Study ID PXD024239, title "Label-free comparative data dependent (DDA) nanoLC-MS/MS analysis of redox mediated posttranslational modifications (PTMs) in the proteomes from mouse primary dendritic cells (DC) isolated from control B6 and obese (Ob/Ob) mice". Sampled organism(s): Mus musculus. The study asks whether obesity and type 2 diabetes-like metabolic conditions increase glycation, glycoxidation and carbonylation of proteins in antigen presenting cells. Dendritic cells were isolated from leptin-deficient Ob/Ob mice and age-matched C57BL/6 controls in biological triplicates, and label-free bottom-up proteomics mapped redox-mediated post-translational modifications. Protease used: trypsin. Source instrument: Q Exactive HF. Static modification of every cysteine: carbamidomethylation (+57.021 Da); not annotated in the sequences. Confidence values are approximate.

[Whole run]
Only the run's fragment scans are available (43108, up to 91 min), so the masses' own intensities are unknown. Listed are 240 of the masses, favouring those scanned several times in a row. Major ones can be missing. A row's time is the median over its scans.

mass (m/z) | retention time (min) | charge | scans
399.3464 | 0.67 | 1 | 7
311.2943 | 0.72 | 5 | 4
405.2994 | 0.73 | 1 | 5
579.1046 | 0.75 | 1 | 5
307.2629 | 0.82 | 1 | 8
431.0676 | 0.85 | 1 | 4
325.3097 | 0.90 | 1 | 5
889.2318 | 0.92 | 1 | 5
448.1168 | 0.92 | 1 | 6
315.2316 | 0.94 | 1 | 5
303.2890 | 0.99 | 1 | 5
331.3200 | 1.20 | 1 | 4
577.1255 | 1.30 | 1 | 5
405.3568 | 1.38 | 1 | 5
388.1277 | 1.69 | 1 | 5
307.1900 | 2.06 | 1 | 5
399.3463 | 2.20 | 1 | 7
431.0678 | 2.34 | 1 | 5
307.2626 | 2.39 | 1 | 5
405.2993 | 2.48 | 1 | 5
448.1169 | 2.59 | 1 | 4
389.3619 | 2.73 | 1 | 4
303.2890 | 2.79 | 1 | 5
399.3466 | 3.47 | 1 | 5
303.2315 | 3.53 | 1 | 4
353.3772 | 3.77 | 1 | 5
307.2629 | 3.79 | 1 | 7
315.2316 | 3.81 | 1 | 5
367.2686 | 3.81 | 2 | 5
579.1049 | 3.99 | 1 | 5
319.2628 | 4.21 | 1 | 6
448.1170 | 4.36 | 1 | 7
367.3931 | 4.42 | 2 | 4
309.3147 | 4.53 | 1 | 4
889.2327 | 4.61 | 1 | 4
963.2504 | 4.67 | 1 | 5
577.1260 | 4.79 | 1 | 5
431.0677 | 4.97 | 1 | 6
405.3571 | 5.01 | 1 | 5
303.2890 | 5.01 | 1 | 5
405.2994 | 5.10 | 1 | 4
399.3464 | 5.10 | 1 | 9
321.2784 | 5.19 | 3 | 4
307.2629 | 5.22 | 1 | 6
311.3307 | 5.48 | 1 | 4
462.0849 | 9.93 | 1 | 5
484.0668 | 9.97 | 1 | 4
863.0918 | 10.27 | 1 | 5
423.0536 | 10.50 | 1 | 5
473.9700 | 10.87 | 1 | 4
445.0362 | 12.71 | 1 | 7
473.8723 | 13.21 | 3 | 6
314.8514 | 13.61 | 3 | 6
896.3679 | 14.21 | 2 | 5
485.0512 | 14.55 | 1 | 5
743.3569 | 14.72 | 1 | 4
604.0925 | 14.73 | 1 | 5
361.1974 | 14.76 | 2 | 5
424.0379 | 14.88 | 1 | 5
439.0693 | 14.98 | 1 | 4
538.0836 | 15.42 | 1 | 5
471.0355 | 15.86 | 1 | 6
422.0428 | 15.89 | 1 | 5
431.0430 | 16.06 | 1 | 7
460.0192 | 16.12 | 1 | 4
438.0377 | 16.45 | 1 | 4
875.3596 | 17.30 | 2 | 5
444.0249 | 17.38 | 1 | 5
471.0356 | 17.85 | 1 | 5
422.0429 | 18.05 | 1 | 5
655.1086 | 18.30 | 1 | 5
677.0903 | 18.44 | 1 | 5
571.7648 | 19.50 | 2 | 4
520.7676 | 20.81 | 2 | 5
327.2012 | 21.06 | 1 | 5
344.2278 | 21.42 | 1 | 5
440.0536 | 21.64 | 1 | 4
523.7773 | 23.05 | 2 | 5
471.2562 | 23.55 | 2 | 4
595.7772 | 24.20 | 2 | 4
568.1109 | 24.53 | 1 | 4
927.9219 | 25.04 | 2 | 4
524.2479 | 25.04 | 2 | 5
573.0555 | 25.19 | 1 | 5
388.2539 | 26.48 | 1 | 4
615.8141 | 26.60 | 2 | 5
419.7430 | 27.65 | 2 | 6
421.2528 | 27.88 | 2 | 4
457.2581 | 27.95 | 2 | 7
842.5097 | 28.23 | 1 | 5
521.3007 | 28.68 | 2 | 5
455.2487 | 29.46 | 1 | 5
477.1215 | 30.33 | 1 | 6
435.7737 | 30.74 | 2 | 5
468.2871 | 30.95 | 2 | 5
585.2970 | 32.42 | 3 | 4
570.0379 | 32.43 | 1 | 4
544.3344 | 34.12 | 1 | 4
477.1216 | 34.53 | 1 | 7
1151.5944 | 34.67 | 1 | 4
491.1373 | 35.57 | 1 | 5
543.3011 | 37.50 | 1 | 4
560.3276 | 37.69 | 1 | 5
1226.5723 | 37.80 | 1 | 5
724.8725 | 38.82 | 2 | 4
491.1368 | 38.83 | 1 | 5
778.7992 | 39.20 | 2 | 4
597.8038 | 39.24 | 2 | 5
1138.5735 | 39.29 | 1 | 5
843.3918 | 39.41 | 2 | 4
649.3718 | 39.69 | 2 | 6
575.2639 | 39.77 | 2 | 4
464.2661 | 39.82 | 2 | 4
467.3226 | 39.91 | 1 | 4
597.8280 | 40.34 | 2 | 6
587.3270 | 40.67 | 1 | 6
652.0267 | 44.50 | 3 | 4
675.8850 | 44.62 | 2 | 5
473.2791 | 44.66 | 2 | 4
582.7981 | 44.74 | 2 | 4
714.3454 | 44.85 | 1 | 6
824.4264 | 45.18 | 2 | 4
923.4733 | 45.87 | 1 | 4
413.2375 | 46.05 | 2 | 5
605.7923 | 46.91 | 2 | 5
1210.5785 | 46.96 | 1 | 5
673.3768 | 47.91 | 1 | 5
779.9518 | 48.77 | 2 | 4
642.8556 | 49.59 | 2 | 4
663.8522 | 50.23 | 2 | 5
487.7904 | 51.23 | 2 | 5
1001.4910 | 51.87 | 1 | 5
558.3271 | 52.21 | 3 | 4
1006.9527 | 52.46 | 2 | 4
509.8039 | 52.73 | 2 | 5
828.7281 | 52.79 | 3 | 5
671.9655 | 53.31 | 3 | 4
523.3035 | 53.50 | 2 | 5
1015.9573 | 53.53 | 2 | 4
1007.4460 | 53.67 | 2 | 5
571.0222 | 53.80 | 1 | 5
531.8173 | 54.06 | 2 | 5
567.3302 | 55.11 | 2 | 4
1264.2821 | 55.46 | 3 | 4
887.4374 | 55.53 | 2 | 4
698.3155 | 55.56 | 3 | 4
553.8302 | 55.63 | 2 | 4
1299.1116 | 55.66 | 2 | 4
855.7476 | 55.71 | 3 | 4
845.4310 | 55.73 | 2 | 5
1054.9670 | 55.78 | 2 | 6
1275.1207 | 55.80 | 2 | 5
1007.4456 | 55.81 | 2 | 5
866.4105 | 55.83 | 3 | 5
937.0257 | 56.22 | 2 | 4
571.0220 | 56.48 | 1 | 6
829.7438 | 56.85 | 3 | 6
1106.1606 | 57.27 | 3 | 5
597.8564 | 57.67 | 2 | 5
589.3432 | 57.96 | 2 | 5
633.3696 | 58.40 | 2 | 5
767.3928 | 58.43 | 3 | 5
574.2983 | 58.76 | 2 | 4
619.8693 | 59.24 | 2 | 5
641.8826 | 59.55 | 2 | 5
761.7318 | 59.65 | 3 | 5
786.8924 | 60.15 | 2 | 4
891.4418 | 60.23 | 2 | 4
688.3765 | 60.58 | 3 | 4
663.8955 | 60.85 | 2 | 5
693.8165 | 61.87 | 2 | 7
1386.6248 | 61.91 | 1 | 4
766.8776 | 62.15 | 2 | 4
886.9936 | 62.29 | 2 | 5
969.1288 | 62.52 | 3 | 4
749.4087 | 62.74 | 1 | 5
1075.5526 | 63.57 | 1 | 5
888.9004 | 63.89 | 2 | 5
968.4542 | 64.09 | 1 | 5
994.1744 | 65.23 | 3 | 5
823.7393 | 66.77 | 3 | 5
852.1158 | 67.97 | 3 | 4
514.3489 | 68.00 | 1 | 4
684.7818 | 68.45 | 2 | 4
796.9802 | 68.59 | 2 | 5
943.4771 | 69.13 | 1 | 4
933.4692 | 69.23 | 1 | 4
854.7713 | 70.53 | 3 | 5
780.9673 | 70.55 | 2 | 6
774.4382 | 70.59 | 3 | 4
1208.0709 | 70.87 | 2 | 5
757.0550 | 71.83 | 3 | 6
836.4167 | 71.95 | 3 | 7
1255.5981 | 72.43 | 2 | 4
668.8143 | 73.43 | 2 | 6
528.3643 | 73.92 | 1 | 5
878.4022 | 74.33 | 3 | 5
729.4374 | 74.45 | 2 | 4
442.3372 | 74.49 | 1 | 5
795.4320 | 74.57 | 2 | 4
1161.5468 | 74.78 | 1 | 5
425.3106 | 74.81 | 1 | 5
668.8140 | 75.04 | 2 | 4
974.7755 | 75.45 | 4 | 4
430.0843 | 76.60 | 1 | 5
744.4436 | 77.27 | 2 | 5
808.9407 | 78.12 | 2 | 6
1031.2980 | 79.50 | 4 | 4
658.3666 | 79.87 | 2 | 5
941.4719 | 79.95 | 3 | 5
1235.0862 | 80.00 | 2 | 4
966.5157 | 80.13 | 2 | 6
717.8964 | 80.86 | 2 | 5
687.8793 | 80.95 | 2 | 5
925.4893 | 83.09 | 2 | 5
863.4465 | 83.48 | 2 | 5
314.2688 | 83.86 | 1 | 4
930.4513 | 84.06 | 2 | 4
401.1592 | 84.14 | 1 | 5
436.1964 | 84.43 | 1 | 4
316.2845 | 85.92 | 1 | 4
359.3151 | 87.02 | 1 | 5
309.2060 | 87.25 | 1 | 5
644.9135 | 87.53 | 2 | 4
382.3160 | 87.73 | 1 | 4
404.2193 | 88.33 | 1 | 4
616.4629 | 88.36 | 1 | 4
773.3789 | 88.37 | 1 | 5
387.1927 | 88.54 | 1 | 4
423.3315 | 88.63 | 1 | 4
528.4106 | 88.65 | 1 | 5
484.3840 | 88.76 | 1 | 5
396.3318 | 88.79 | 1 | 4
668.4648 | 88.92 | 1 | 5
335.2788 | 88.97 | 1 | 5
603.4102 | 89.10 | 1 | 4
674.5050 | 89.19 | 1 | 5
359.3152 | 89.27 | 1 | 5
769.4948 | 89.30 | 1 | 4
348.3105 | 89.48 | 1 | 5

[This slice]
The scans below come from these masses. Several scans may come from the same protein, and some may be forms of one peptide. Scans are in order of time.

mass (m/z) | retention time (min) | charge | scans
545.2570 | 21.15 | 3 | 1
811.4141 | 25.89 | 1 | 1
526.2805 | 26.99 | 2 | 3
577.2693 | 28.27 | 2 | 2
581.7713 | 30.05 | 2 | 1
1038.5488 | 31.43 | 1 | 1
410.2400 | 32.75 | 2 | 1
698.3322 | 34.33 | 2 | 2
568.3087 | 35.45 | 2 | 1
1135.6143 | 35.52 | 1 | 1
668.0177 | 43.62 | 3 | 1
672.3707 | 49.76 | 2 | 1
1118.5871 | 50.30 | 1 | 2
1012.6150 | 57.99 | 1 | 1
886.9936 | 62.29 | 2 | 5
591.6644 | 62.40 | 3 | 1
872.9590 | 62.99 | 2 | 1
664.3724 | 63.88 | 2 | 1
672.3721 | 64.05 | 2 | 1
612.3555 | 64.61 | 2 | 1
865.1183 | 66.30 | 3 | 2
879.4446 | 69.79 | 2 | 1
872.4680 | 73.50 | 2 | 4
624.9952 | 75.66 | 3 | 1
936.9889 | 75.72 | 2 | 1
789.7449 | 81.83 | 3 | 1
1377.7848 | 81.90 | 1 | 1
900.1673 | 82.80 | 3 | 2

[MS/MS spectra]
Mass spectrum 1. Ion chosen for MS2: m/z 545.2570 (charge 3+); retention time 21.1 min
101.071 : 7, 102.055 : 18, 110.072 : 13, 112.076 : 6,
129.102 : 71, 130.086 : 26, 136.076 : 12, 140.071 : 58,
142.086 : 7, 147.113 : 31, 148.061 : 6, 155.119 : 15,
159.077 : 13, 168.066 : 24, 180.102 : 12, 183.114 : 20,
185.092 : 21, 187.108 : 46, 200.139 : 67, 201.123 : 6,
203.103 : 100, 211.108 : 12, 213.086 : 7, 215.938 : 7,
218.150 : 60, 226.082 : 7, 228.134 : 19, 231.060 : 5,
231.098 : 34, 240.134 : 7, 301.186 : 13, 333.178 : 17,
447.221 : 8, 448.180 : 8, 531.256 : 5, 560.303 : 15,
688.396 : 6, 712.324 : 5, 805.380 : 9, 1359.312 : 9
Marked peaks:
y1 147.113
y2 218.150
y3 333.178
y4 447.221
y5 560.303
y6 688.396
y9++ 531.256
b2 231.098
y1-H2O 129.102
y1-NH3 130.086
y2-H2O 200.139
y2-NH3 201.123
b2-H2O 213.086
a2 203.103
immonium E 102.055
Best match: TENLDDEEKLNN(deam)AK [0.98]
Protein: Plastin-2 (Lcp1, Q61233)

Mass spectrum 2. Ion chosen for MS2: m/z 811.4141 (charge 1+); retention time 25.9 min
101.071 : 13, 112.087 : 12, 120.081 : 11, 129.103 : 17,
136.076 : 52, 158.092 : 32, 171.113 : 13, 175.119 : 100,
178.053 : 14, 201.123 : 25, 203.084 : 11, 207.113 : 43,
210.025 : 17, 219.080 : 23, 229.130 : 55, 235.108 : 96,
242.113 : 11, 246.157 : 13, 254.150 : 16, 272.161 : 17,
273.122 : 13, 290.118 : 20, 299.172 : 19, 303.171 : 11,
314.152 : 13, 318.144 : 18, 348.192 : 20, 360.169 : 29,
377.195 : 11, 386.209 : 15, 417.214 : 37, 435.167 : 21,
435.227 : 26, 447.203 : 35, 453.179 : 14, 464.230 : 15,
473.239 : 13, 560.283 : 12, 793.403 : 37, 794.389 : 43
Marked peaks:
y1 175.119
y2 246.157
y3 377.195
y4 464.230
b2 235.108
b3 348.192
b4 435.227
y4-NH3 447.203
y5-NH3 560.283
b4-H2O 417.214
a2 207.113
precursor-H2O 793.403
precursor-NH3 794.389
internal-IS 201.123
internal-MA 203.084
internal-SM 219.080
internal-AIS-H2O 254.150
internal-AIS 272.161
internal-SMA 290.118
immonium R-NH3 112.087
immonium Y 136.076
Best match: YAISMAR [0.99]
Protein: Plastin-2 (Lcp1, Q61233)

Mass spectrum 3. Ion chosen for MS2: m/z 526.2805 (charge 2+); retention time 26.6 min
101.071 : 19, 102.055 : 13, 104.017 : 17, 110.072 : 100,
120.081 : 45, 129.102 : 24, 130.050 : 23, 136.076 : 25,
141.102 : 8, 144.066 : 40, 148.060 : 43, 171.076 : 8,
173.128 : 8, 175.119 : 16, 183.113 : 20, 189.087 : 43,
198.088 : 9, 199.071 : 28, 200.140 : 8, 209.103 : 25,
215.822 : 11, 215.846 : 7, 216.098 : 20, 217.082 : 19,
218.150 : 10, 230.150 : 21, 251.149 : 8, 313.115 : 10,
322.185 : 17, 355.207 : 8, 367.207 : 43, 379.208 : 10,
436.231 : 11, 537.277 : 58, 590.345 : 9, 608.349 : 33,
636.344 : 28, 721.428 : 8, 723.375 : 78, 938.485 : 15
Marked peaks:
y1 175.119
y3 379.208
y4 436.231
y5 537.277
y6 636.344
y7 723.375
b2-H2O 183.113
a2 173.128
immonium Q 101.071
immonium F 120.081
Best match: ISQSVTGFGR [0.99]
Protein: DNA polymerase delta catalytic subunit (Pold1, P52431)

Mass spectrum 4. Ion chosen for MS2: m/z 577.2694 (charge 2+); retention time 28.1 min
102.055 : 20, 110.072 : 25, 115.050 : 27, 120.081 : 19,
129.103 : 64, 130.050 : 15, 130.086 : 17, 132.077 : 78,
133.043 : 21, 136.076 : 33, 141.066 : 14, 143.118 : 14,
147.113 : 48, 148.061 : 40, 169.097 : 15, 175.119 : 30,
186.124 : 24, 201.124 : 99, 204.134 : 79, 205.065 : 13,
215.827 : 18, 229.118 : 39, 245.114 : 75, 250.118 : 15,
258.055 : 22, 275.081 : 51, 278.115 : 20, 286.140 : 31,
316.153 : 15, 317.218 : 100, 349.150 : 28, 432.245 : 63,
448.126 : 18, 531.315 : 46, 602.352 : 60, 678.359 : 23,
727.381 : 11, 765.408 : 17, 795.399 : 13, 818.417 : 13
Marked peaks:
y1 147.113
y2 204.134
y3 317.218
y4 432.245
y5 531.315
y6 602.352
y7 765.408
b2 275.081
y1-H2O 129.103
y1-NH3 130.086
y2-H2O 186.124
b2-NH3 258.055
internal-AVD 286.140
internal-NYA 349.150
immonium C(cam) 133.043
immonium Y 136.076
Best match: NCNYAVDLGK [0.99]
Protein: Plastin-2 (Lcp1, Q61233)

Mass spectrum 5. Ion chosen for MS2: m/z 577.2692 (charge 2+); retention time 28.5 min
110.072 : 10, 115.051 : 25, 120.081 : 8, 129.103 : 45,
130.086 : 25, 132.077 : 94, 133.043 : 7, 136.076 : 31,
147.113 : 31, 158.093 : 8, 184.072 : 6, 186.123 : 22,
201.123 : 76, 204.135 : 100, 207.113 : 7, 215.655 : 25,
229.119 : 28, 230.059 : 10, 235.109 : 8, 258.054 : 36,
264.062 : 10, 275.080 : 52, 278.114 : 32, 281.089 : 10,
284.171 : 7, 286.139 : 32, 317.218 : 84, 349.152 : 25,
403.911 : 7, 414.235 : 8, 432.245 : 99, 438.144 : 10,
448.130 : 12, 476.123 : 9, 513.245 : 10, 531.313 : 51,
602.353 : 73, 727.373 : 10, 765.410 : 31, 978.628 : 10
Same precursor as scan 4 and at about the same time. Recurring here: scan 4's b2, y1, y2, y3, y4, y5, y6 and y7.
Marked peaks:
y1 147.113
y2 204.135
y3 317.218
y4 432.245
y5 531.313
y6 602.353
y7 765.410
b2 275.080
y1-H2O 129.103
y1-NH3 130.086
y2-H2O 186.123
y4-H2O 414.235
b2-NH3 258.054
internal-DL-CO 201.123
internal-YA-CO 207.113
internal-DL 229.119
internal-YA 235.109
internal-NY 278.114
internal-AVD 286.139
internal-NYA 349.152
internal-CNY 438.144
immonium C(cam) 133.043
immonium Y 136.076
Best match: NCNYAVDLGK [0.99]
Protein: Plastin-2 (Lcp1, Q61233)

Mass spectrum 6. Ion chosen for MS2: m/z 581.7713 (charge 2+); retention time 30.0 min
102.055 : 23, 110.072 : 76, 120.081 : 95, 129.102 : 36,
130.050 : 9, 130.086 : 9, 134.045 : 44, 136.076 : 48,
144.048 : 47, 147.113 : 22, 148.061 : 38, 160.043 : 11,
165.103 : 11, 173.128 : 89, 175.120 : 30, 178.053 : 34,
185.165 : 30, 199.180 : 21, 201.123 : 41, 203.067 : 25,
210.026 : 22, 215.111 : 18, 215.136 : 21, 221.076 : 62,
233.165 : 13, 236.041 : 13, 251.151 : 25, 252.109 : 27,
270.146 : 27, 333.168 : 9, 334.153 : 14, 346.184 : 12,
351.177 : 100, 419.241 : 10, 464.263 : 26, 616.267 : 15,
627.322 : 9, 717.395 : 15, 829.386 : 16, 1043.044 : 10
Marked peaks:
y1 134.045
y2 221.076
b3 351.177
b4 464.263
b5 627.322
b7 829.386
y2-H2O 203.067
b3-H2O 333.168
b3-NH3 334.153
immonium H 110.072
immonium Y 136.076
Best match: VNHLYSDLSD [0.99]
Protein: Plastin-2 (Lcp1, Q61233)

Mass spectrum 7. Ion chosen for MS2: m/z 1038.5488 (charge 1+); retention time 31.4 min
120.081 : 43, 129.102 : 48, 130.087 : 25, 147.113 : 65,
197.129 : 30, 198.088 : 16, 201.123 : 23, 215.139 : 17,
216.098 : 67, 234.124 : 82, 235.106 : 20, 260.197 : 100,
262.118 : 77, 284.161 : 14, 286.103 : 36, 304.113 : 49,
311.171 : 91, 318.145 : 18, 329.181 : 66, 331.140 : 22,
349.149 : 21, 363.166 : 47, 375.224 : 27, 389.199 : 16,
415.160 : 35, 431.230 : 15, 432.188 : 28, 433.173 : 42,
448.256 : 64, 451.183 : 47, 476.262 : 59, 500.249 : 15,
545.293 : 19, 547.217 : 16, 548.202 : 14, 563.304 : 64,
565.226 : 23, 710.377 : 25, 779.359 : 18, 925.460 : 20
Marked peaks:
y1 147.113
y2 260.197
y3 375.224
y5 563.304
y6 710.377
y8 925.460
b2 215.139
b3 329.181
b7 779.359
y1-H2O 129.102
y5-H2O 545.293
internal-STD-H2O 286.103
internal-STD 304.113
internal-NFS-H2O 331.140
internal-NFS 349.149
internal-TNF 363.166
internal-FSTD 451.183
immonium F 120.081
Best match: ITNFSTDIK [0.99]
Protein: Plastin-2 (Lcp1, Q61233)

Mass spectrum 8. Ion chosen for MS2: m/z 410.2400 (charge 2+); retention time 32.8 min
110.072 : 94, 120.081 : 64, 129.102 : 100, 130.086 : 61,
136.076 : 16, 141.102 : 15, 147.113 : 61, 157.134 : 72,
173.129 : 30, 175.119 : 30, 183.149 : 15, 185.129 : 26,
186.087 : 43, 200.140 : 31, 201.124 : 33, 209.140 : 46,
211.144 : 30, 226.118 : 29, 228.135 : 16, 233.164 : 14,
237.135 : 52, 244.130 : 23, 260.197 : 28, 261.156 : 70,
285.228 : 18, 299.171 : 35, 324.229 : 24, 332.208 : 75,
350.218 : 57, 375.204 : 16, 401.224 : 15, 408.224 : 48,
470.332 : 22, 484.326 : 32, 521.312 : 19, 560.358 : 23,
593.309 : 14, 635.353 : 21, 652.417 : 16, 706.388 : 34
Marked peaks:
y1 147.113
y2 261.156
y3 408.224
y4 521.312
y5 635.353
y6 706.388
b2 185.129
b3 299.171
y1-H2O 129.102
y1-NH3 130.086
y2-NH3 244.130
a2 157.134
internal-NLF 375.204
immonium F 120.081
Best match: IANLFNK [0.99]
Protein: Plastin-2 (Lcp1, Q61233)

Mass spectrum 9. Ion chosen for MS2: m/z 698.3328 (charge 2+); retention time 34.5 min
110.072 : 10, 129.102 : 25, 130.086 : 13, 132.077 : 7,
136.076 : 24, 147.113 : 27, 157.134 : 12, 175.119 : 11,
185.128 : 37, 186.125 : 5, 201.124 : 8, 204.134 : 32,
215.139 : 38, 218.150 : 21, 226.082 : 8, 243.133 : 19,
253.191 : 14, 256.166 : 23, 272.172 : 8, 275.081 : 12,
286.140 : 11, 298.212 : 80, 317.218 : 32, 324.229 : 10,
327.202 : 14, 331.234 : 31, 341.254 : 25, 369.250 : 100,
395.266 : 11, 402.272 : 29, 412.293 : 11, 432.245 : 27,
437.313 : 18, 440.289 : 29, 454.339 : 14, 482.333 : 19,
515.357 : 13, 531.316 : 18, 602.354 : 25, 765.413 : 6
Relative to scan 4, this peptide measures about 242.13 Da heavier. Shared peaks include scan 4's y1, y2, y3, y4, y5, y6 and y7.
Marked peaks:
y1 147.113
y2 204.134
y3 317.218
y4 432.245
y5 531.316
y6 602.354
y7 765.413
b2 243.133
y1-H2O 129.102
y1-NH3 130.086
y2-H2O 186.125
a2 215.139
internal-AVD 286.140
immonium Y 136.076
Best match: LENCNYAVDLGK [0.99]
Protein: Plastin-2 (Lcp1, Q61233)

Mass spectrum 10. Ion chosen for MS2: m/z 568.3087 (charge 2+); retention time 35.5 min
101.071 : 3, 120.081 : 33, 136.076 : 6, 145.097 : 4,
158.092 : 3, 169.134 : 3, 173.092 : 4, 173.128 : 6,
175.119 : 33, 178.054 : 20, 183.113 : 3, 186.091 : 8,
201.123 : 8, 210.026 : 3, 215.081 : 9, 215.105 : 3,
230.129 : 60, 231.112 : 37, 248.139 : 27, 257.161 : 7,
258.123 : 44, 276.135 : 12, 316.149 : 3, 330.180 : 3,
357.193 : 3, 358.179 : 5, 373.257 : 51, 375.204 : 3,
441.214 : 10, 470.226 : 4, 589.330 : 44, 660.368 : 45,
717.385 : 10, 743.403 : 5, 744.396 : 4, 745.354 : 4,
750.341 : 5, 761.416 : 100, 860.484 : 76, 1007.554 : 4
Marked peaks:
y1 175.119
y3 373.257
y5 589.330
y6 660.368
y7 761.416
y8 860.484
y9 1007.554
b2 276.135
b3 375.204
y1-NH3 158.092
y2-NH3 257.161
y7-H2O 743.403
y7-NH3 744.396
b2-H2O 258.123
b3-H2O 357.193
b3-NH3 358.179
b7-H2O 745.354
a1 101.071
a2 248.139
internal-TA-CO 145.097
internal-TA 173.092
internal-VT-CO 173.128
internal-VT-H2O 183.113
internal-VT 201.123
internal-DV 215.105
internal-TDV 316.149
immonium F 120.081
Best match: QFVTATDVVR [0.99]
Protein: Plastin-2 (Lcp1, Q61233)

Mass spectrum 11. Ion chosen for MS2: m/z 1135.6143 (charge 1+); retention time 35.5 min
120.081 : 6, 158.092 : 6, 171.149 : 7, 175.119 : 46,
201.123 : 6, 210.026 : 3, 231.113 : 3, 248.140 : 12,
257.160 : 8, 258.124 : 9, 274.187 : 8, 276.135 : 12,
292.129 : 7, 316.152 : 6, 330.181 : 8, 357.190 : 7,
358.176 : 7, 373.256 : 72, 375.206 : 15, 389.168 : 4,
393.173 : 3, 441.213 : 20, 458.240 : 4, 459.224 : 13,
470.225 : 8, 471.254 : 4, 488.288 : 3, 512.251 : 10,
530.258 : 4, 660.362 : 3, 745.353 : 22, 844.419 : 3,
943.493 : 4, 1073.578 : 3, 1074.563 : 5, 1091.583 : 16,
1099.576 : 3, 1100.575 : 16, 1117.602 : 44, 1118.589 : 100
Same neutral mass as scan 10, at another charge and at about the same time. The peaks in common include scan 10's b2, b3, y1, y3 and y6.
Marked peaks:
y1 175.119
y2 274.187
y3 373.256
y4 488.288
y6 660.362
b2 276.135
b3 375.206
b5-NH3 530.258
b7-H2O 745.353
b8-H2O 844.419
b9-H2O 943.493
a2 248.140
precursor-H2O 1117.602
precursor-NH3 1118.589
internal-VT 201.123
internal-TDV 316.152
internal-TATD 389.168
immonium F 120.081
Best match: QFVTATDVVR [0.99]
Protein: Plastin-2 (Lcp1, Q61233)

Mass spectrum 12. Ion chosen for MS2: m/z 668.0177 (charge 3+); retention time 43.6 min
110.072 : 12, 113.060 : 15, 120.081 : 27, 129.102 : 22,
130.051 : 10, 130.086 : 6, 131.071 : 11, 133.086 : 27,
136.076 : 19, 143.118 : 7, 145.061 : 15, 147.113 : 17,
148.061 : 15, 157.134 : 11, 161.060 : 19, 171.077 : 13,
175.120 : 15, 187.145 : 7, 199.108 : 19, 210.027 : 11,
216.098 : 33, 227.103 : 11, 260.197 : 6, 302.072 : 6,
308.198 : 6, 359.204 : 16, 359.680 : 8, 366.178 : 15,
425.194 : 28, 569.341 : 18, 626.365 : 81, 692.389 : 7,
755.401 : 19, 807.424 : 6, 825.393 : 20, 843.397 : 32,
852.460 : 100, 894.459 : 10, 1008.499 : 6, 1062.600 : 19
Marked peaks:
y1 175.120
y3 359.204
y5 569.341
y6 626.365
y7 755.401
y8 852.460
y10 1062.600
b3 366.178
b8 843.397
b8-H2O 825.393
internal-GS 145.061
internal-PE-CO 199.108
internal-GSA 216.098
internal-PE 227.103
internal-PPL 308.198
immonium H 110.072
immonium Y 136.076
Best match: IDHYVGSAPPLPEGPLPSR [0.99]
Protein: DNA polymerase delta catalytic subunit (Pold1, P52431)

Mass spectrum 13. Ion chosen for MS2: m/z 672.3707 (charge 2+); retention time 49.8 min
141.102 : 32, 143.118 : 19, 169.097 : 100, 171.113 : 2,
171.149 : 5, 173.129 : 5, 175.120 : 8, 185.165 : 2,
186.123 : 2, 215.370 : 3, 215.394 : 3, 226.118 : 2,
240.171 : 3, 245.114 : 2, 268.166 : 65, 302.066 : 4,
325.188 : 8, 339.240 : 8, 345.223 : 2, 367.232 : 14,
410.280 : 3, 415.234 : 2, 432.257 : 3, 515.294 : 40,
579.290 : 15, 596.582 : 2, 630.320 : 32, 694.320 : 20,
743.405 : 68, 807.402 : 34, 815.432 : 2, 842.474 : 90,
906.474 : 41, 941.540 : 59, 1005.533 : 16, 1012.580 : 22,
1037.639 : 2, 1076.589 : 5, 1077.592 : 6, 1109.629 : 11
Marked peaks:
y1 175.120
y3 345.223
y4 432.257
y5 579.290
y6 694.320
y7 807.402
y8 906.474
y9 1005.533
y10 1076.589
b2 171.113
b3 268.166
y4-NH3 415.234
y5-CH4SO 515.294
y6-CH4SO 630.320
y7-CH4SO 743.405
y8-CH4SO 842.474
y9-CH4SO 941.540
y10-CH4SO 1012.580
y11-CH4SO 1109.629
a2 143.118
a3 240.171
internal-PAVV 367.232
y10 13C 1077.592
Best match: GIPAVVIDM(ox)SGLR [0.99]
Protein: Plastin-2 (Lcp1, Q61233)

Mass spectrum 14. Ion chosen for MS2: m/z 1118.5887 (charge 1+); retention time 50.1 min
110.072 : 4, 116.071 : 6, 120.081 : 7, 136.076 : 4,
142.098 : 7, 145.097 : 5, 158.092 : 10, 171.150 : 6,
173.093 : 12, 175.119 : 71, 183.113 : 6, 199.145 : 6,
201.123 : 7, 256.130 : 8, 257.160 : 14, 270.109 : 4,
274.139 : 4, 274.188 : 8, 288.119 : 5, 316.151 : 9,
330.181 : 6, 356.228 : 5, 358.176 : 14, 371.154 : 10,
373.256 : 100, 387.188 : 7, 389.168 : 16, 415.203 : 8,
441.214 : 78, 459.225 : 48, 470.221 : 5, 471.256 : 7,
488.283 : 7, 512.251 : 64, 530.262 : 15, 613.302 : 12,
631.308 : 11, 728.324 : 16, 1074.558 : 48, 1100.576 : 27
Compared with scan 10, the neutral mass is about 17.02 Da lighter. Shared peaks include scan 10's y1 and y3. Moved by the same mass: that scan's b3 to 358.176.
Marked peaks:
y1 175.119
y2 274.188
y3 373.256
y4 488.283
b3 358.176
b4 459.225
b5 530.262
b6 631.308
b5-H2O 512.251
b6-H2O 613.302
b7-H2O 728.324
a3 330.181
precursor-H2O 1100.576
internal-TA-CO 145.097
internal-VV-CO 171.150
internal-TA 173.093
internal-VT-H2O 183.113
internal-VV 199.145
internal-VT 201.123
internal-TAT-H2O 256.130
internal-ATD-H2O 270.109
internal-TAT 274.139
internal-ATD 288.119
internal-TDV 316.151
internal-ATDV 387.188
internal-TATD 389.168
immonium F 120.081
Best match: (pyro)-QFVTATDVVR [0.99]
Protein: Plastin-2 (Lcp1, Q61233)

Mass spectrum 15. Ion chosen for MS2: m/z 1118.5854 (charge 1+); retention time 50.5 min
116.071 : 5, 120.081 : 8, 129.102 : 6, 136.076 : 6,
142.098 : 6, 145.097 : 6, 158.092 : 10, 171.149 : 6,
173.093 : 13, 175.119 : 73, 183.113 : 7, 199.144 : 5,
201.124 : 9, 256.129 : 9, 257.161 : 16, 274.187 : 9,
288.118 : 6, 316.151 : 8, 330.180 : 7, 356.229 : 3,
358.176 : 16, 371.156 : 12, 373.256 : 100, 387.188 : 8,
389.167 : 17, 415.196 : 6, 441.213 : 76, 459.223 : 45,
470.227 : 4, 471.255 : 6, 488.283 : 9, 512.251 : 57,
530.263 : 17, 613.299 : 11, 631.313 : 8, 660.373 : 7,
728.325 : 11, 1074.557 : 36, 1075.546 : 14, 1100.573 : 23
Same precursor as scan 14 and at about the same time. Shared peaks include that scan's b3, b4, b5, b6, y1, y2, y3 and y4.
Marked peaks:
y1 175.119
y2 274.187
y3 373.256
y4 488.283
y6 660.373
b3 358.176
b4 459.223
b5 530.263
b6 631.313
b5-H2O 512.251
b6-H2O 613.299
b7-H2O 728.325
a3 330.180
precursor-H2O 1100.573
internal-TA-CO 145.097
internal-VV-CO 171.149
internal-TA 173.093
internal-VT-H2O 183.113
internal-VV 199.144
internal-VT 201.124
internal-ATD 288.118
internal-TDV 316.151
internal-ATDV 387.188
internal-TATD 389.167
immonium F 120.081
Best match: (pyro)-QFVTATDVVR [0.99]
Protein: Plastin-2 (Lcp1, Q61233)

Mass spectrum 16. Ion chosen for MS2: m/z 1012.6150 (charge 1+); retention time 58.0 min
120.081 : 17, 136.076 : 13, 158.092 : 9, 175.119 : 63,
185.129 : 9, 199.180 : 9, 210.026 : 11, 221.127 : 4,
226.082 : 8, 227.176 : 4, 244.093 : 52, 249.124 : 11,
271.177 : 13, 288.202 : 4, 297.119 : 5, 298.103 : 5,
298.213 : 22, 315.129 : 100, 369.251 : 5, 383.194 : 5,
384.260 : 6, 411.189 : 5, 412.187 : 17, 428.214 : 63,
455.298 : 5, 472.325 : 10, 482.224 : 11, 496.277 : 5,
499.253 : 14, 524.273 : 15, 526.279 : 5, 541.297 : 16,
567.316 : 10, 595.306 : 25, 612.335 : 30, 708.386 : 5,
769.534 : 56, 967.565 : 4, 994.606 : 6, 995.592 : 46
Marked peaks:
y1 175.119
y2 288.202
y4 472.325
y7 769.534
b2 244.093
b3 315.129
b4 428.214
b5 541.297
b6 612.335
y4-NH3 455.298
b4-NH3 411.189
b5-NH3 524.273
b6-NH3 595.306
b7-NH3 708.386
precursor-H2O 994.606
precursor-NH3 995.592
internal-AL 185.129
internal-LI-CO 199.180
internal-LI 227.176
internal-ALI 298.213
internal-ALIA 369.251
Best match: NEALIALLR [0.99]
Protein: Plastin-2 (Lcp1, Q61233)

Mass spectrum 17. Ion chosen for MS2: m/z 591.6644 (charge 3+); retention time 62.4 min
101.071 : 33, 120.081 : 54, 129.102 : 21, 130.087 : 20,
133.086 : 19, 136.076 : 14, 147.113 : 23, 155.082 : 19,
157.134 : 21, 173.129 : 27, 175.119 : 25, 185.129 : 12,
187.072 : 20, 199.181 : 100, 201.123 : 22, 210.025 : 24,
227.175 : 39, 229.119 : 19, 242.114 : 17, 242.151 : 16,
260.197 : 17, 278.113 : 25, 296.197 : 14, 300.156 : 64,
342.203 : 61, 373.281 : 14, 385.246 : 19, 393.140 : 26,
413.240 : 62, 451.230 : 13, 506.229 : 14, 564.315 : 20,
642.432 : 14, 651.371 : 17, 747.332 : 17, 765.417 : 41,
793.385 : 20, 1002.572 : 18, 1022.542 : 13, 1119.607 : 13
Marked peaks:
y1 147.113
y2 260.197
y3 373.281
y5 651.371
y6 765.417
y10 1119.607
b2 227.175
b3 342.203
b4 413.240
y1-H2O 129.102
y1-NH3 130.087
a2 199.181
a4 385.246
internal-PG 155.082
internal-AI-CO 157.134
internal-SI-CO 173.129
internal-AI 185.129
internal-DA 187.072
internal-SI 201.123
internal-ID 229.119
internal-PGS 242.114
internal-IQ 242.151
internal-NY 278.113
internal-IDA 300.156
internal-NYD 393.140
immonium Q 101.071
immonium Y 136.076
Best match: LIDAIQPGSINYDLLK [0.99]
Protein: Plastin-2 (Lcp1, Q61233)

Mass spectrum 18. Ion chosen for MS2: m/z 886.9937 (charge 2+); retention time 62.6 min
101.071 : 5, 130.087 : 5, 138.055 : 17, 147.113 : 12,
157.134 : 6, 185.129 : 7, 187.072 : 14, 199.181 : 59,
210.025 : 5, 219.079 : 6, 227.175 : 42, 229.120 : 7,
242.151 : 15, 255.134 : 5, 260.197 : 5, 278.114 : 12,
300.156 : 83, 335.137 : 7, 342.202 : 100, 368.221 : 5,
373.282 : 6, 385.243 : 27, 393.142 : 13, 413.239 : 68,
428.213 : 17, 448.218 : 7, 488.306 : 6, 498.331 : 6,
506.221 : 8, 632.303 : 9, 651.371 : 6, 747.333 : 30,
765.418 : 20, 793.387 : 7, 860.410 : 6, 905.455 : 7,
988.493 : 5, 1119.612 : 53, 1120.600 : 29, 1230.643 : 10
Same neutral mass as scan 17, at another charge and at about the same time. Shared peaks include scan 17's b3, b4, y1, y2, y3, y5, y6 and y10.
Marked peaks:
y1 147.113
y2 260.197
y3 373.282
y4 488.306
y5 651.371
y6 765.418
y10 1119.612
b2 227.175
b3 342.202
b4 413.239
y1-NH3 130.087
y11-NH3 1230.643
a2 199.181
a4 385.243
internal-AI-CO 157.134
internal-AI 185.129
internal-DA 187.072
internal-ID 229.120
internal-IQ 242.151
internal-NY 278.114
internal-IDA 300.156
internal-NYD 393.142
internal-DAIQ 428.213
internal-INYD 506.221
internal-PGSINY 632.303
immonium Q 101.071
Best match: LIDAIQPGSINYDLLK [0.99]
Protein: Plastin-2 (Lcp1, Q61233)

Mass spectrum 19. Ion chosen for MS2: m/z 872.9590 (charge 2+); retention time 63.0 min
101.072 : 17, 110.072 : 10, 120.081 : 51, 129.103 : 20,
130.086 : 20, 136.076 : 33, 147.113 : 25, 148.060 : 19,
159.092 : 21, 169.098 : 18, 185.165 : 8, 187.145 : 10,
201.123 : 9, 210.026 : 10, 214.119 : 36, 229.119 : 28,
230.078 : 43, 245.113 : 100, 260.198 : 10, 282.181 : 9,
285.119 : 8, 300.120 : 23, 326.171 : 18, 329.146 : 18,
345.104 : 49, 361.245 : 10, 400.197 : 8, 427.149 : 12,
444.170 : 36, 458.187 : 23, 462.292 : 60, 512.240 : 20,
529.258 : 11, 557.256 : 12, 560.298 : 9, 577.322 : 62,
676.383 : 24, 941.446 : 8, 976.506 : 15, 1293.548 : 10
Marked peaks:
y1 147.113
y2 260.198
y3 361.245
y4 462.292
y5 577.322
y6 676.383
y8 976.506
b2 214.119
b3 329.146
b4 444.170
b5 557.256
y1-H2O 129.103
y1-NH3 130.086
y5-NH3 560.298
b4-NH3 427.149
a5 529.258
internal-NDD 345.104
internal-VNW 400.197
internal-NDDI 458.187
immonium W 159.092
Best match: VNDDIIVNWVN(deam)TTLK [0.99]
Protein: Plastin-2 (Lcp1, Q61233)

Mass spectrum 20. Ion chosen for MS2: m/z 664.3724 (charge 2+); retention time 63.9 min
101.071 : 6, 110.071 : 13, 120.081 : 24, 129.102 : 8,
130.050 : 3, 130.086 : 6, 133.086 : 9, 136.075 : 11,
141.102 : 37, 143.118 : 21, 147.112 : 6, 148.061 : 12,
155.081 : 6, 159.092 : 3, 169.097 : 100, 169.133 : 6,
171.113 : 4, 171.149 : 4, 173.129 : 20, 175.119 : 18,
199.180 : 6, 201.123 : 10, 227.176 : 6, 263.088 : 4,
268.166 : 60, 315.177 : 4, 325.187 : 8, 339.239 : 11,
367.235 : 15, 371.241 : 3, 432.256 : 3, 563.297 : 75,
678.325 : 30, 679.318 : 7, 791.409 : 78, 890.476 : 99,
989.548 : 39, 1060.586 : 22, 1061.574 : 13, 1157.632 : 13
Relative to scan 13, the neutral mass is about 16.00 Da lighter. Shared peaks include scan 13's b2, b3, y1 and y4. Moved by the same mass: that scan's y5 to 563.297, y6 to 678.325, y7 to 791.409, y8 to 890.476, y9 to 989.548.
Marked peaks:
y1 175.119
y4 432.256
y5 563.297
y6 678.325
y7 791.409
y8 890.476
y9 989.548
y10 1060.586
y11 1157.632
b2 171.113
b3 268.166
a2 143.118
internal-PA-CO 141.102
internal-PA 169.097
internal-PAVV 367.235
Best match: GIPAVVIDMSGLR [0.99]
Protein: Plastin-2 (Lcp1, Q61233)

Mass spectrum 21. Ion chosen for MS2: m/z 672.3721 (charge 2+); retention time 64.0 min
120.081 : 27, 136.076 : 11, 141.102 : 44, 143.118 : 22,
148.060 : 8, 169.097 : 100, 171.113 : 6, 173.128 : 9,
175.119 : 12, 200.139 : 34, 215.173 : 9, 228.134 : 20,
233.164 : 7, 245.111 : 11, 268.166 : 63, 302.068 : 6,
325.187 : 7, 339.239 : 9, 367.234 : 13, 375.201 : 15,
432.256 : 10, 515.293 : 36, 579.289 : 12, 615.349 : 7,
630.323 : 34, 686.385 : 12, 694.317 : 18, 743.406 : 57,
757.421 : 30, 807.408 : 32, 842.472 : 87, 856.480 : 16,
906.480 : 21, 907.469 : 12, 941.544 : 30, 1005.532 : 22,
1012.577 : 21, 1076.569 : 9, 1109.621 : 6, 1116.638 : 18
The same precursor as scan 13, but 14 min later. The peaks in common include scan 13's y1, y4, y5, y6, y7, y8, y9 and y10.
Marked peaks:
y1 175.119
y4 432.256
y5 579.289
y6 694.317
y7 807.408
y8 906.480
y9 1005.532
y10 1076.569
b2 171.113
b3 268.166
y5-CH4SO 515.293
y6-CH4SO 630.323
y7-CH4SO 743.406
y8-CH4SO 842.472
y9-CH4SO 941.544
y10-CH4SO 1012.577
a2 143.118
internal-PAVV 367.234
Best match: GIPAVVIDM(ox)SGLR [0.99]
Protein: Plastin-2 (Lcp1, Q61233)

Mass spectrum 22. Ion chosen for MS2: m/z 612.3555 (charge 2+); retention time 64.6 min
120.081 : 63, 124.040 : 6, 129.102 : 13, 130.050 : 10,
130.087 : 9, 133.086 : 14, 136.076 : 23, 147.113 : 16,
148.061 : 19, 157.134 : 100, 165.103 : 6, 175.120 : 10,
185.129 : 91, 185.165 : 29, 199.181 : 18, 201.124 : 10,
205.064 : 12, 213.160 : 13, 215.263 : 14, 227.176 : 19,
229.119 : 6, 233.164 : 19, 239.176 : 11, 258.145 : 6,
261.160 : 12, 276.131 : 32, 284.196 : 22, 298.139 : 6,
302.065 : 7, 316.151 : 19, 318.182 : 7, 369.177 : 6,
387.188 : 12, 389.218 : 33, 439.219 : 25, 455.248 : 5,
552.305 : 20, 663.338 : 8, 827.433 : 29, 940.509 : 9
Marked peaks:
y1 147.113
y3 439.219
y4 552.305
y6 827.433
y7 940.509
b2 185.129
b3 284.196
y1-H2O 129.102
y1-NH3 130.087
y2-H2O 258.145
y5-NH3 663.338
a2 157.134
internal-LV-CO 185.165
internal-LV 213.160
internal-IF-CO 233.164
internal-IF 261.160
internal-IFQ 389.218
immonium F 120.081
immonium Y 136.076
Best match: ALVIFQLYEK [0.99]
Protein: Plastin-2 (Lcp1, Q61233)

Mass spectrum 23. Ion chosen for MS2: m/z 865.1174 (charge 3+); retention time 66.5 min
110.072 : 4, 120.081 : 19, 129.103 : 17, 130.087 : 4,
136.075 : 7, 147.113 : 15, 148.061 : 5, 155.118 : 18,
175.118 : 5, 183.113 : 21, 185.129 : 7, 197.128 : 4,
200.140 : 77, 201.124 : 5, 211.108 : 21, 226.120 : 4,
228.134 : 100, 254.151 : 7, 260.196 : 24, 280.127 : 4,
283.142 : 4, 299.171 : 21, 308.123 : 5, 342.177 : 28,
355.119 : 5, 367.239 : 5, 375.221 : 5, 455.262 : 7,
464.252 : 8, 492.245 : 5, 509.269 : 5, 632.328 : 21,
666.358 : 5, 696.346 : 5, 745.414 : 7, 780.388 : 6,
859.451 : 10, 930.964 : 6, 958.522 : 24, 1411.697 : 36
Marked peaks:
y1 147.113
y2 260.196
y3 375.221
y6 632.328
y7 745.414
y8 859.451
y9 958.522
y13 1411.697
b2 228.134
b3 342.177
b4 455.262
y1-H2O 129.103
y1-NH3 130.087
b2-NH3 211.108
b5-NH3 509.269
a2 200.140
internal-LA 185.129
internal-NLA 299.171
internal-GCH 355.119
immonium H 110.072
Best match: NLNLALNSASAIGCHVVNIGAEDLK [0.90]
Protein: Plastin-2 (Lcp1, Q61233)

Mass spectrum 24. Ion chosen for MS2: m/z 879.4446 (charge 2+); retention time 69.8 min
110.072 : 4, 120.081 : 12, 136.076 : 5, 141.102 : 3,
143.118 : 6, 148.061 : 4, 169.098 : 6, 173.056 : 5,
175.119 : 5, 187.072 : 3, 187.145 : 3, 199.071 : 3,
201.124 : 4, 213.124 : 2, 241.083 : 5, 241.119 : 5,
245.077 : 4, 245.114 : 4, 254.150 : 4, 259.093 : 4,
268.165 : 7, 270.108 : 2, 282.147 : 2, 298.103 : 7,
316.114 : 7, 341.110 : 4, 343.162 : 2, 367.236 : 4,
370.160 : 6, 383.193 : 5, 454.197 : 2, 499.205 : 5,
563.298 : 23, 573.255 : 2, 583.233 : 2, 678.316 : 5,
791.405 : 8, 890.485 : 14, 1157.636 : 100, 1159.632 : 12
Against scan 20, this peptide measures about 430.14 Da heavier. Shared peaks include scan 20's y1, y5, y7, y8 and y11.
Marked peaks:
y1 175.119
y5 563.298
y7 791.405
y8 890.485
y11 1157.636
b2 173.056
b6-H2O 583.233
internal-PA-CO 141.102
internal-PA 169.098
internal-EG 187.072
internal-EE-H2O 241.083
internal-DE 245.077
internal-EE 259.093
internal-GIP 268.165
internal-EEG-H2O 298.103
internal-EEG 316.114
internal-PAVV 367.236
Best match: GDEEGIPAVVIDMSGLR [0.90]
Protein: Plastin-2 (Lcp1, Q61233)

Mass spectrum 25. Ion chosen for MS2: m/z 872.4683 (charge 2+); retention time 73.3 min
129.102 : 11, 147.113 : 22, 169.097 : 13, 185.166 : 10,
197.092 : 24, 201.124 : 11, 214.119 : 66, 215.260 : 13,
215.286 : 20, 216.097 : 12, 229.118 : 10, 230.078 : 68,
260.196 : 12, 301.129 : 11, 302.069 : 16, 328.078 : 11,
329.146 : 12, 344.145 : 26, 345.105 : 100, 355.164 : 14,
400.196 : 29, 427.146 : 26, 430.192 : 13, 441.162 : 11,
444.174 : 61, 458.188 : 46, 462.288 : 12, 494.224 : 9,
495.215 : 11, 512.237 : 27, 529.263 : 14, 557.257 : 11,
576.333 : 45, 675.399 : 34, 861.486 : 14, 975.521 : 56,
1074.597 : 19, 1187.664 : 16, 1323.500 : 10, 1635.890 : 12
Against scan 19, the neutral mass is about 0.98 Da lighter. Shared peaks include scan 19's b2, b3, b4, b5, y1, y2 and y4. Shifted by that mass: that scan's y5 to 576.333, y6 to 675.399, y8 to 975.521.
Marked peaks:
y1 147.113
y2 260.196
y4 462.288
y5 576.333
y6 675.399
y7 861.486
y8 975.521
y9 1074.597
y10 1187.664
b2 214.119
b3 329.146
b4 444.174
b5 557.257
y1-H2O 129.102
b2-NH3 197.092
b4-NH3 427.146
a5 529.263
internal-DI-CO 201.124
internal-NT 216.097
internal-DI 229.118
internal-ND 230.078
internal-NW 301.129
internal-DDI 344.145
internal-NDD 345.105
internal-VNW 400.196
internal-NDDI 458.188
Best match: VNDDIIVNWVNTTLK [0.99]
Protein: Plastin-2 (Lcp1, Q61233)

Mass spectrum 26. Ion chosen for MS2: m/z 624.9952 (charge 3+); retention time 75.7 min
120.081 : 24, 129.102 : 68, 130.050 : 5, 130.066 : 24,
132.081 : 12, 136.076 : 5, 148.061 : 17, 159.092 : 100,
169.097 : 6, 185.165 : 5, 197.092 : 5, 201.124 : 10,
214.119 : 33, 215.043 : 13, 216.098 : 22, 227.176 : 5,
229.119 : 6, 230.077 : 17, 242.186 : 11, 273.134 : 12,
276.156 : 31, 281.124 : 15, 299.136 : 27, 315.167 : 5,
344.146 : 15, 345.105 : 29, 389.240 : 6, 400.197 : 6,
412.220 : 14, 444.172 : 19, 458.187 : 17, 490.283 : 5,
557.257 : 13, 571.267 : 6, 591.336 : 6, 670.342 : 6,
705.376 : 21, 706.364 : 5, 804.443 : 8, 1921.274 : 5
Compared with scan 25, the neutral mass is about 129.04 Da heavier. Shared peaks include that scan's b2, b4 and b5. Moved by the same mass: that scan's y1 to 276.156 (y2 here), y2 to 389.240 (y3 here), y4 to 591.336 (y5 here), y5 to 705.376 (y6 here), y6 to 804.443 (y7 here).
Marked peaks:
y1 148.061
y2 276.156
y3 389.240
y4 490.283
y5 591.336
y6 705.376
y7 804.443
b2 214.119
b4 444.172
b5 557.257
b6 670.342
y1-H2O 130.050
y2-NH3++ 130.066
b2-NH3 197.092
internal-DI-CO 201.124
internal-NT 216.098
internal-II 227.176
internal-DI 229.119
internal-ND 230.077
internal-LK 242.186
internal-VNT 315.167
internal-DDI 344.146
internal-NDD 345.105
internal-VNW 400.197
internal-NDDI 458.187
immonium W 159.092
Best match: VNDDIIVNWVNTTLKE [0.99]
Protein: Plastin-2 (Lcp1, Q61233)

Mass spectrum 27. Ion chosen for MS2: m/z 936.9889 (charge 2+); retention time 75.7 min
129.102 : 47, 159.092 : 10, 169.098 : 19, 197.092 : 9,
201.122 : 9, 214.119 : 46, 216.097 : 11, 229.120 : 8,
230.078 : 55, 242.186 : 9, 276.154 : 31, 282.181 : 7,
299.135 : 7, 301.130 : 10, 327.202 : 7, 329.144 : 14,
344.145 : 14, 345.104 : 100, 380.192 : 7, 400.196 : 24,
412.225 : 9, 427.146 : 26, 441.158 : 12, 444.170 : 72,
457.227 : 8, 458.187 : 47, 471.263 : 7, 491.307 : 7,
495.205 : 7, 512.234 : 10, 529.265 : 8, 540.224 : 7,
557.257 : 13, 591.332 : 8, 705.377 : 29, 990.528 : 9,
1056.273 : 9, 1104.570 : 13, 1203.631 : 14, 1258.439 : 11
The same neutral mass as scan 26, in a different charge state and at about the same time. Shared peaks include that scan's b2, b4, b5, y2, y5 and y6.
Marked peaks:
y2 276.154
y5 591.332
y6 705.377
y8 990.528
y9 1104.570
y10 1203.631
b2 214.119
b3 329.144
b4 444.170
b5 557.257
b2-NH3 197.092
b4-NH3 427.146
b5-NH3 540.224
internal-IVN 327.202
internal-DDI 344.145
internal-NDD 345.104
internal-VNW 400.196
internal-DDII 457.227
internal-NDDI 458.187
immonium W 159.092
Best match: VNDDIIVNWVNTTLKE [0.99]
Protein: Plastin-2 (Lcp1, Q61233)

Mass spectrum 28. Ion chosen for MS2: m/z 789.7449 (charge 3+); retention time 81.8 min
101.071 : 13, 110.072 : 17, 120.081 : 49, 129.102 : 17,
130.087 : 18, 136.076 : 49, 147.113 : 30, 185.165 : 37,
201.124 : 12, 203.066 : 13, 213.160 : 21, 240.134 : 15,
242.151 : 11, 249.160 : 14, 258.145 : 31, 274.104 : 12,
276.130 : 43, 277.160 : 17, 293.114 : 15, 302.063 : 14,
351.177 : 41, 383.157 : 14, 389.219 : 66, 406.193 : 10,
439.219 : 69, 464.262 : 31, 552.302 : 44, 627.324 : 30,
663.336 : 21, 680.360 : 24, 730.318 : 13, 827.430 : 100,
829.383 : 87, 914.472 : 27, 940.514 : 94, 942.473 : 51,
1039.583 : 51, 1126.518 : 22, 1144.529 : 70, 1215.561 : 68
Against scan 22, the neutral mass is about 1143.52 Da heavier. The peaks in common include that scan's y1, y3, y4, y6 and y7.
Marked peaks:
y1 147.113
y3 439.219
y4 552.302
y5 680.360
y6 827.430
y7 940.514
y8 1039.583
b3 351.177
b4 464.262
b5 627.324
b7 829.383
b8 942.473
b10 1144.529
b11 1215.561
y1-H2O 129.102
y1-NH3 130.087
y2-H2O 258.145
y5-NH3 663.336
b7-H2O++ 406.193
b10-H2O 1126.518
a8 914.472
internal-LV-CO 185.165
internal-LS 201.124
internal-SD 203.066
internal-LV 213.160
internal-QL 242.151
internal-SDA 274.104
internal-YE 293.114
internal-IFQ 389.219
immonium Q 101.071
immonium H 110.072
immonium F 120.081
immonium Y 136.076
Best match: VNHLYSDLSDALVIFQLYEK [0.99]
Protein: Plastin-2 (Lcp1, Q61233)

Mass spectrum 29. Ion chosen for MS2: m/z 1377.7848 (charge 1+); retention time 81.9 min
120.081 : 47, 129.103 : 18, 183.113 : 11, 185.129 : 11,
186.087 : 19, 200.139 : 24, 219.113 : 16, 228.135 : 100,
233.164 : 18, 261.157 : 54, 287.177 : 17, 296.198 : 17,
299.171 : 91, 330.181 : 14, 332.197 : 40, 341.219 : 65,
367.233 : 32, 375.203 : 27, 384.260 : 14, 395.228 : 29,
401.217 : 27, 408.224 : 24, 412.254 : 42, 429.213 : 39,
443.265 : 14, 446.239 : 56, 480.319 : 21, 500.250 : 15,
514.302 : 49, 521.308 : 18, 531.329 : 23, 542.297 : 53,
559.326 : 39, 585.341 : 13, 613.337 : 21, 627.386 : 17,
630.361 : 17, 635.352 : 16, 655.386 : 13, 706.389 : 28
Relative to scan 8, this peptide measures about 558.31 Da heavier. The peaks in common include that scan's y2, y3, y4, y5 and y6.
Marked peaks:
y2 261.157
y3 408.224
y4 521.308
y5 635.352
y6 706.389
b2 228.135
b3 341.219
b4 412.254
b5 559.326
y1-H2O 129.103
b6-NH3 655.386
a2 200.139
a4 384.260
a5 531.329
internal-NLA 299.171
internal-LAF 332.197
internal-NLF 375.203
internal-NLAF 446.239
immonium F 120.081
Best match: LNLAFIANLFNK [0.98]
Protein: Plastin-2 (Lcp1, Q61233)

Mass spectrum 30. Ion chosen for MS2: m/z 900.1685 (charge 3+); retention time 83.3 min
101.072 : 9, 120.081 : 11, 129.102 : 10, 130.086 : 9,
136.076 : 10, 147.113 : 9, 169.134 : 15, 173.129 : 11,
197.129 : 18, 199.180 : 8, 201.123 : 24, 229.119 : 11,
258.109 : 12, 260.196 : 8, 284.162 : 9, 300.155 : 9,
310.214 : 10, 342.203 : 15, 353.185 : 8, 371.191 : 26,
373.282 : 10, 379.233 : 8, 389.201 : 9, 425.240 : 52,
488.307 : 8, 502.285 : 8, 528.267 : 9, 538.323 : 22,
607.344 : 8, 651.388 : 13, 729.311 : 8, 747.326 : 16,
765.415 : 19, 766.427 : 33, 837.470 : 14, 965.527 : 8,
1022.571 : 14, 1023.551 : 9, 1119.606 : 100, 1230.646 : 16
Against scan 18, the neutral mass is about 925.51 Da heavier. The peaks in common include scan 18's y1, y2, y3, y4, y6 and y10.
Marked peaks:
y1 147.113
y2 260.196
y3 373.282
y4 488.307
y6 765.415
y8 965.527
y10 1119.606
b2 201.123
b4 389.201
b5 502.285
y1-H2O 129.102
y1-NH3 130.086
y11-NH3 1230.646
b3-H2O 284.162
b4-H2O 371.191
a2 173.129
internal-PV-CO 169.134
internal-PV 197.129
internal-LD 229.119
internal-IDA 300.155
internal-LPV 310.214
internal-LDL 342.203
internal-PVLD 425.240
internal-PVLDL 538.323
immonium Q 101.072
immonium Y 136.076
Best match: ISTSLPVLDLIDAIQPGSINYDLLK [0.90]
Protein: Plastin-2 (Lcp1, Q61233)

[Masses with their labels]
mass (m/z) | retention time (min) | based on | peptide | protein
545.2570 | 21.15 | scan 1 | TENLDDEEKLNN(deam)AK | Lcp1
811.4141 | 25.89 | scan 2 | YAISMAR | Lcp1
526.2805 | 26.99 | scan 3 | ISQSVTGFGR | Pold1
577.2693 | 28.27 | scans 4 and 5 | NCNYAVDLGK | Lcp1
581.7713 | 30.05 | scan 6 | VNHLYSDLSD | Lcp1
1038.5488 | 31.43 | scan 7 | ITNFSTDIK | Lcp1
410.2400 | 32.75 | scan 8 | IANLFNK | Lcp1
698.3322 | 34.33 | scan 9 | LENCNYAVDLGK | Lcp1
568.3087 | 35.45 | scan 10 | QFVTATDVVR | Lcp1
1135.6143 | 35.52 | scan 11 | QFVTATDVVR | Lcp1
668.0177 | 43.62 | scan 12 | IDHYVGSAPPLPEGPLPSR | Pold1
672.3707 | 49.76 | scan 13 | GIPAVVIDM(ox)SGLR | Lcp1
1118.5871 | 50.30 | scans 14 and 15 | (pyro)-QFVTATDVVR | Lcp1
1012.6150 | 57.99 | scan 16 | NEALIALLR | Lcp1
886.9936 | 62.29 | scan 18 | LIDAIQPGSINYDLLK | Lcp1
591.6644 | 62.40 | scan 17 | LIDAIQPGSINYDLLK | Lcp1
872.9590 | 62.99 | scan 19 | VNDDIIVNWVN(deam)TTLK | Lcp1
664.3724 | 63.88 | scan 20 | GIPAVVIDMSGLR | Lcp1
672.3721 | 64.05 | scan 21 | GIPAVVIDM(ox)SGLR | Lcp1
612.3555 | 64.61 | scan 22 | ALVIFQLYEK | Lcp1
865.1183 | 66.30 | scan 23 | NLNLALNSASAIGCHVVNIGAEDLK | Lcp1
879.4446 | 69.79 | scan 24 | GDEEGIPAVVIDMSGLR | Lcp1
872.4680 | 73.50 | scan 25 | VNDDIIVNWVNTTLK | Lcp1
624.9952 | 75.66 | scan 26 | VNDDIIVNWVNTTLKE | Lcp1
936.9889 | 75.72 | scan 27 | VNDDIIVNWVNTTLKE | Lcp1
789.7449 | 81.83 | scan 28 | VNHLYSDLSDALVIFQLYEK | Lcp1
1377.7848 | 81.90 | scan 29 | LNLAFIANLFNK | Lcp1
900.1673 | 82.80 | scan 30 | ISTSLPVLDLIDAIQPGSINYDLLK | Lcp1

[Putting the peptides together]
- Scans 1, 2, 4, 5, 6, 7, 8, 9, 10, 11, 13, 14, 15, 16, 17, 18, 19, 20, 21, 22, 23, 24, 25, 26, 27, 28, 29 and 30: 19 peptides of Plastin-2 (Lcp1, Q61233). These scans cover residues 193-217, 245-253, 286-294, 310-326, 348-357, 362-373, 413-432, 457-468, 516-531 and 546-591 of its 627 residues.
- Scans 3 and 12: 2 peptides of DNA polymerase delta catalytic subunit (Pold1, P52431). These scans cover residues 99-117 and 714-723 of its 1105 residues.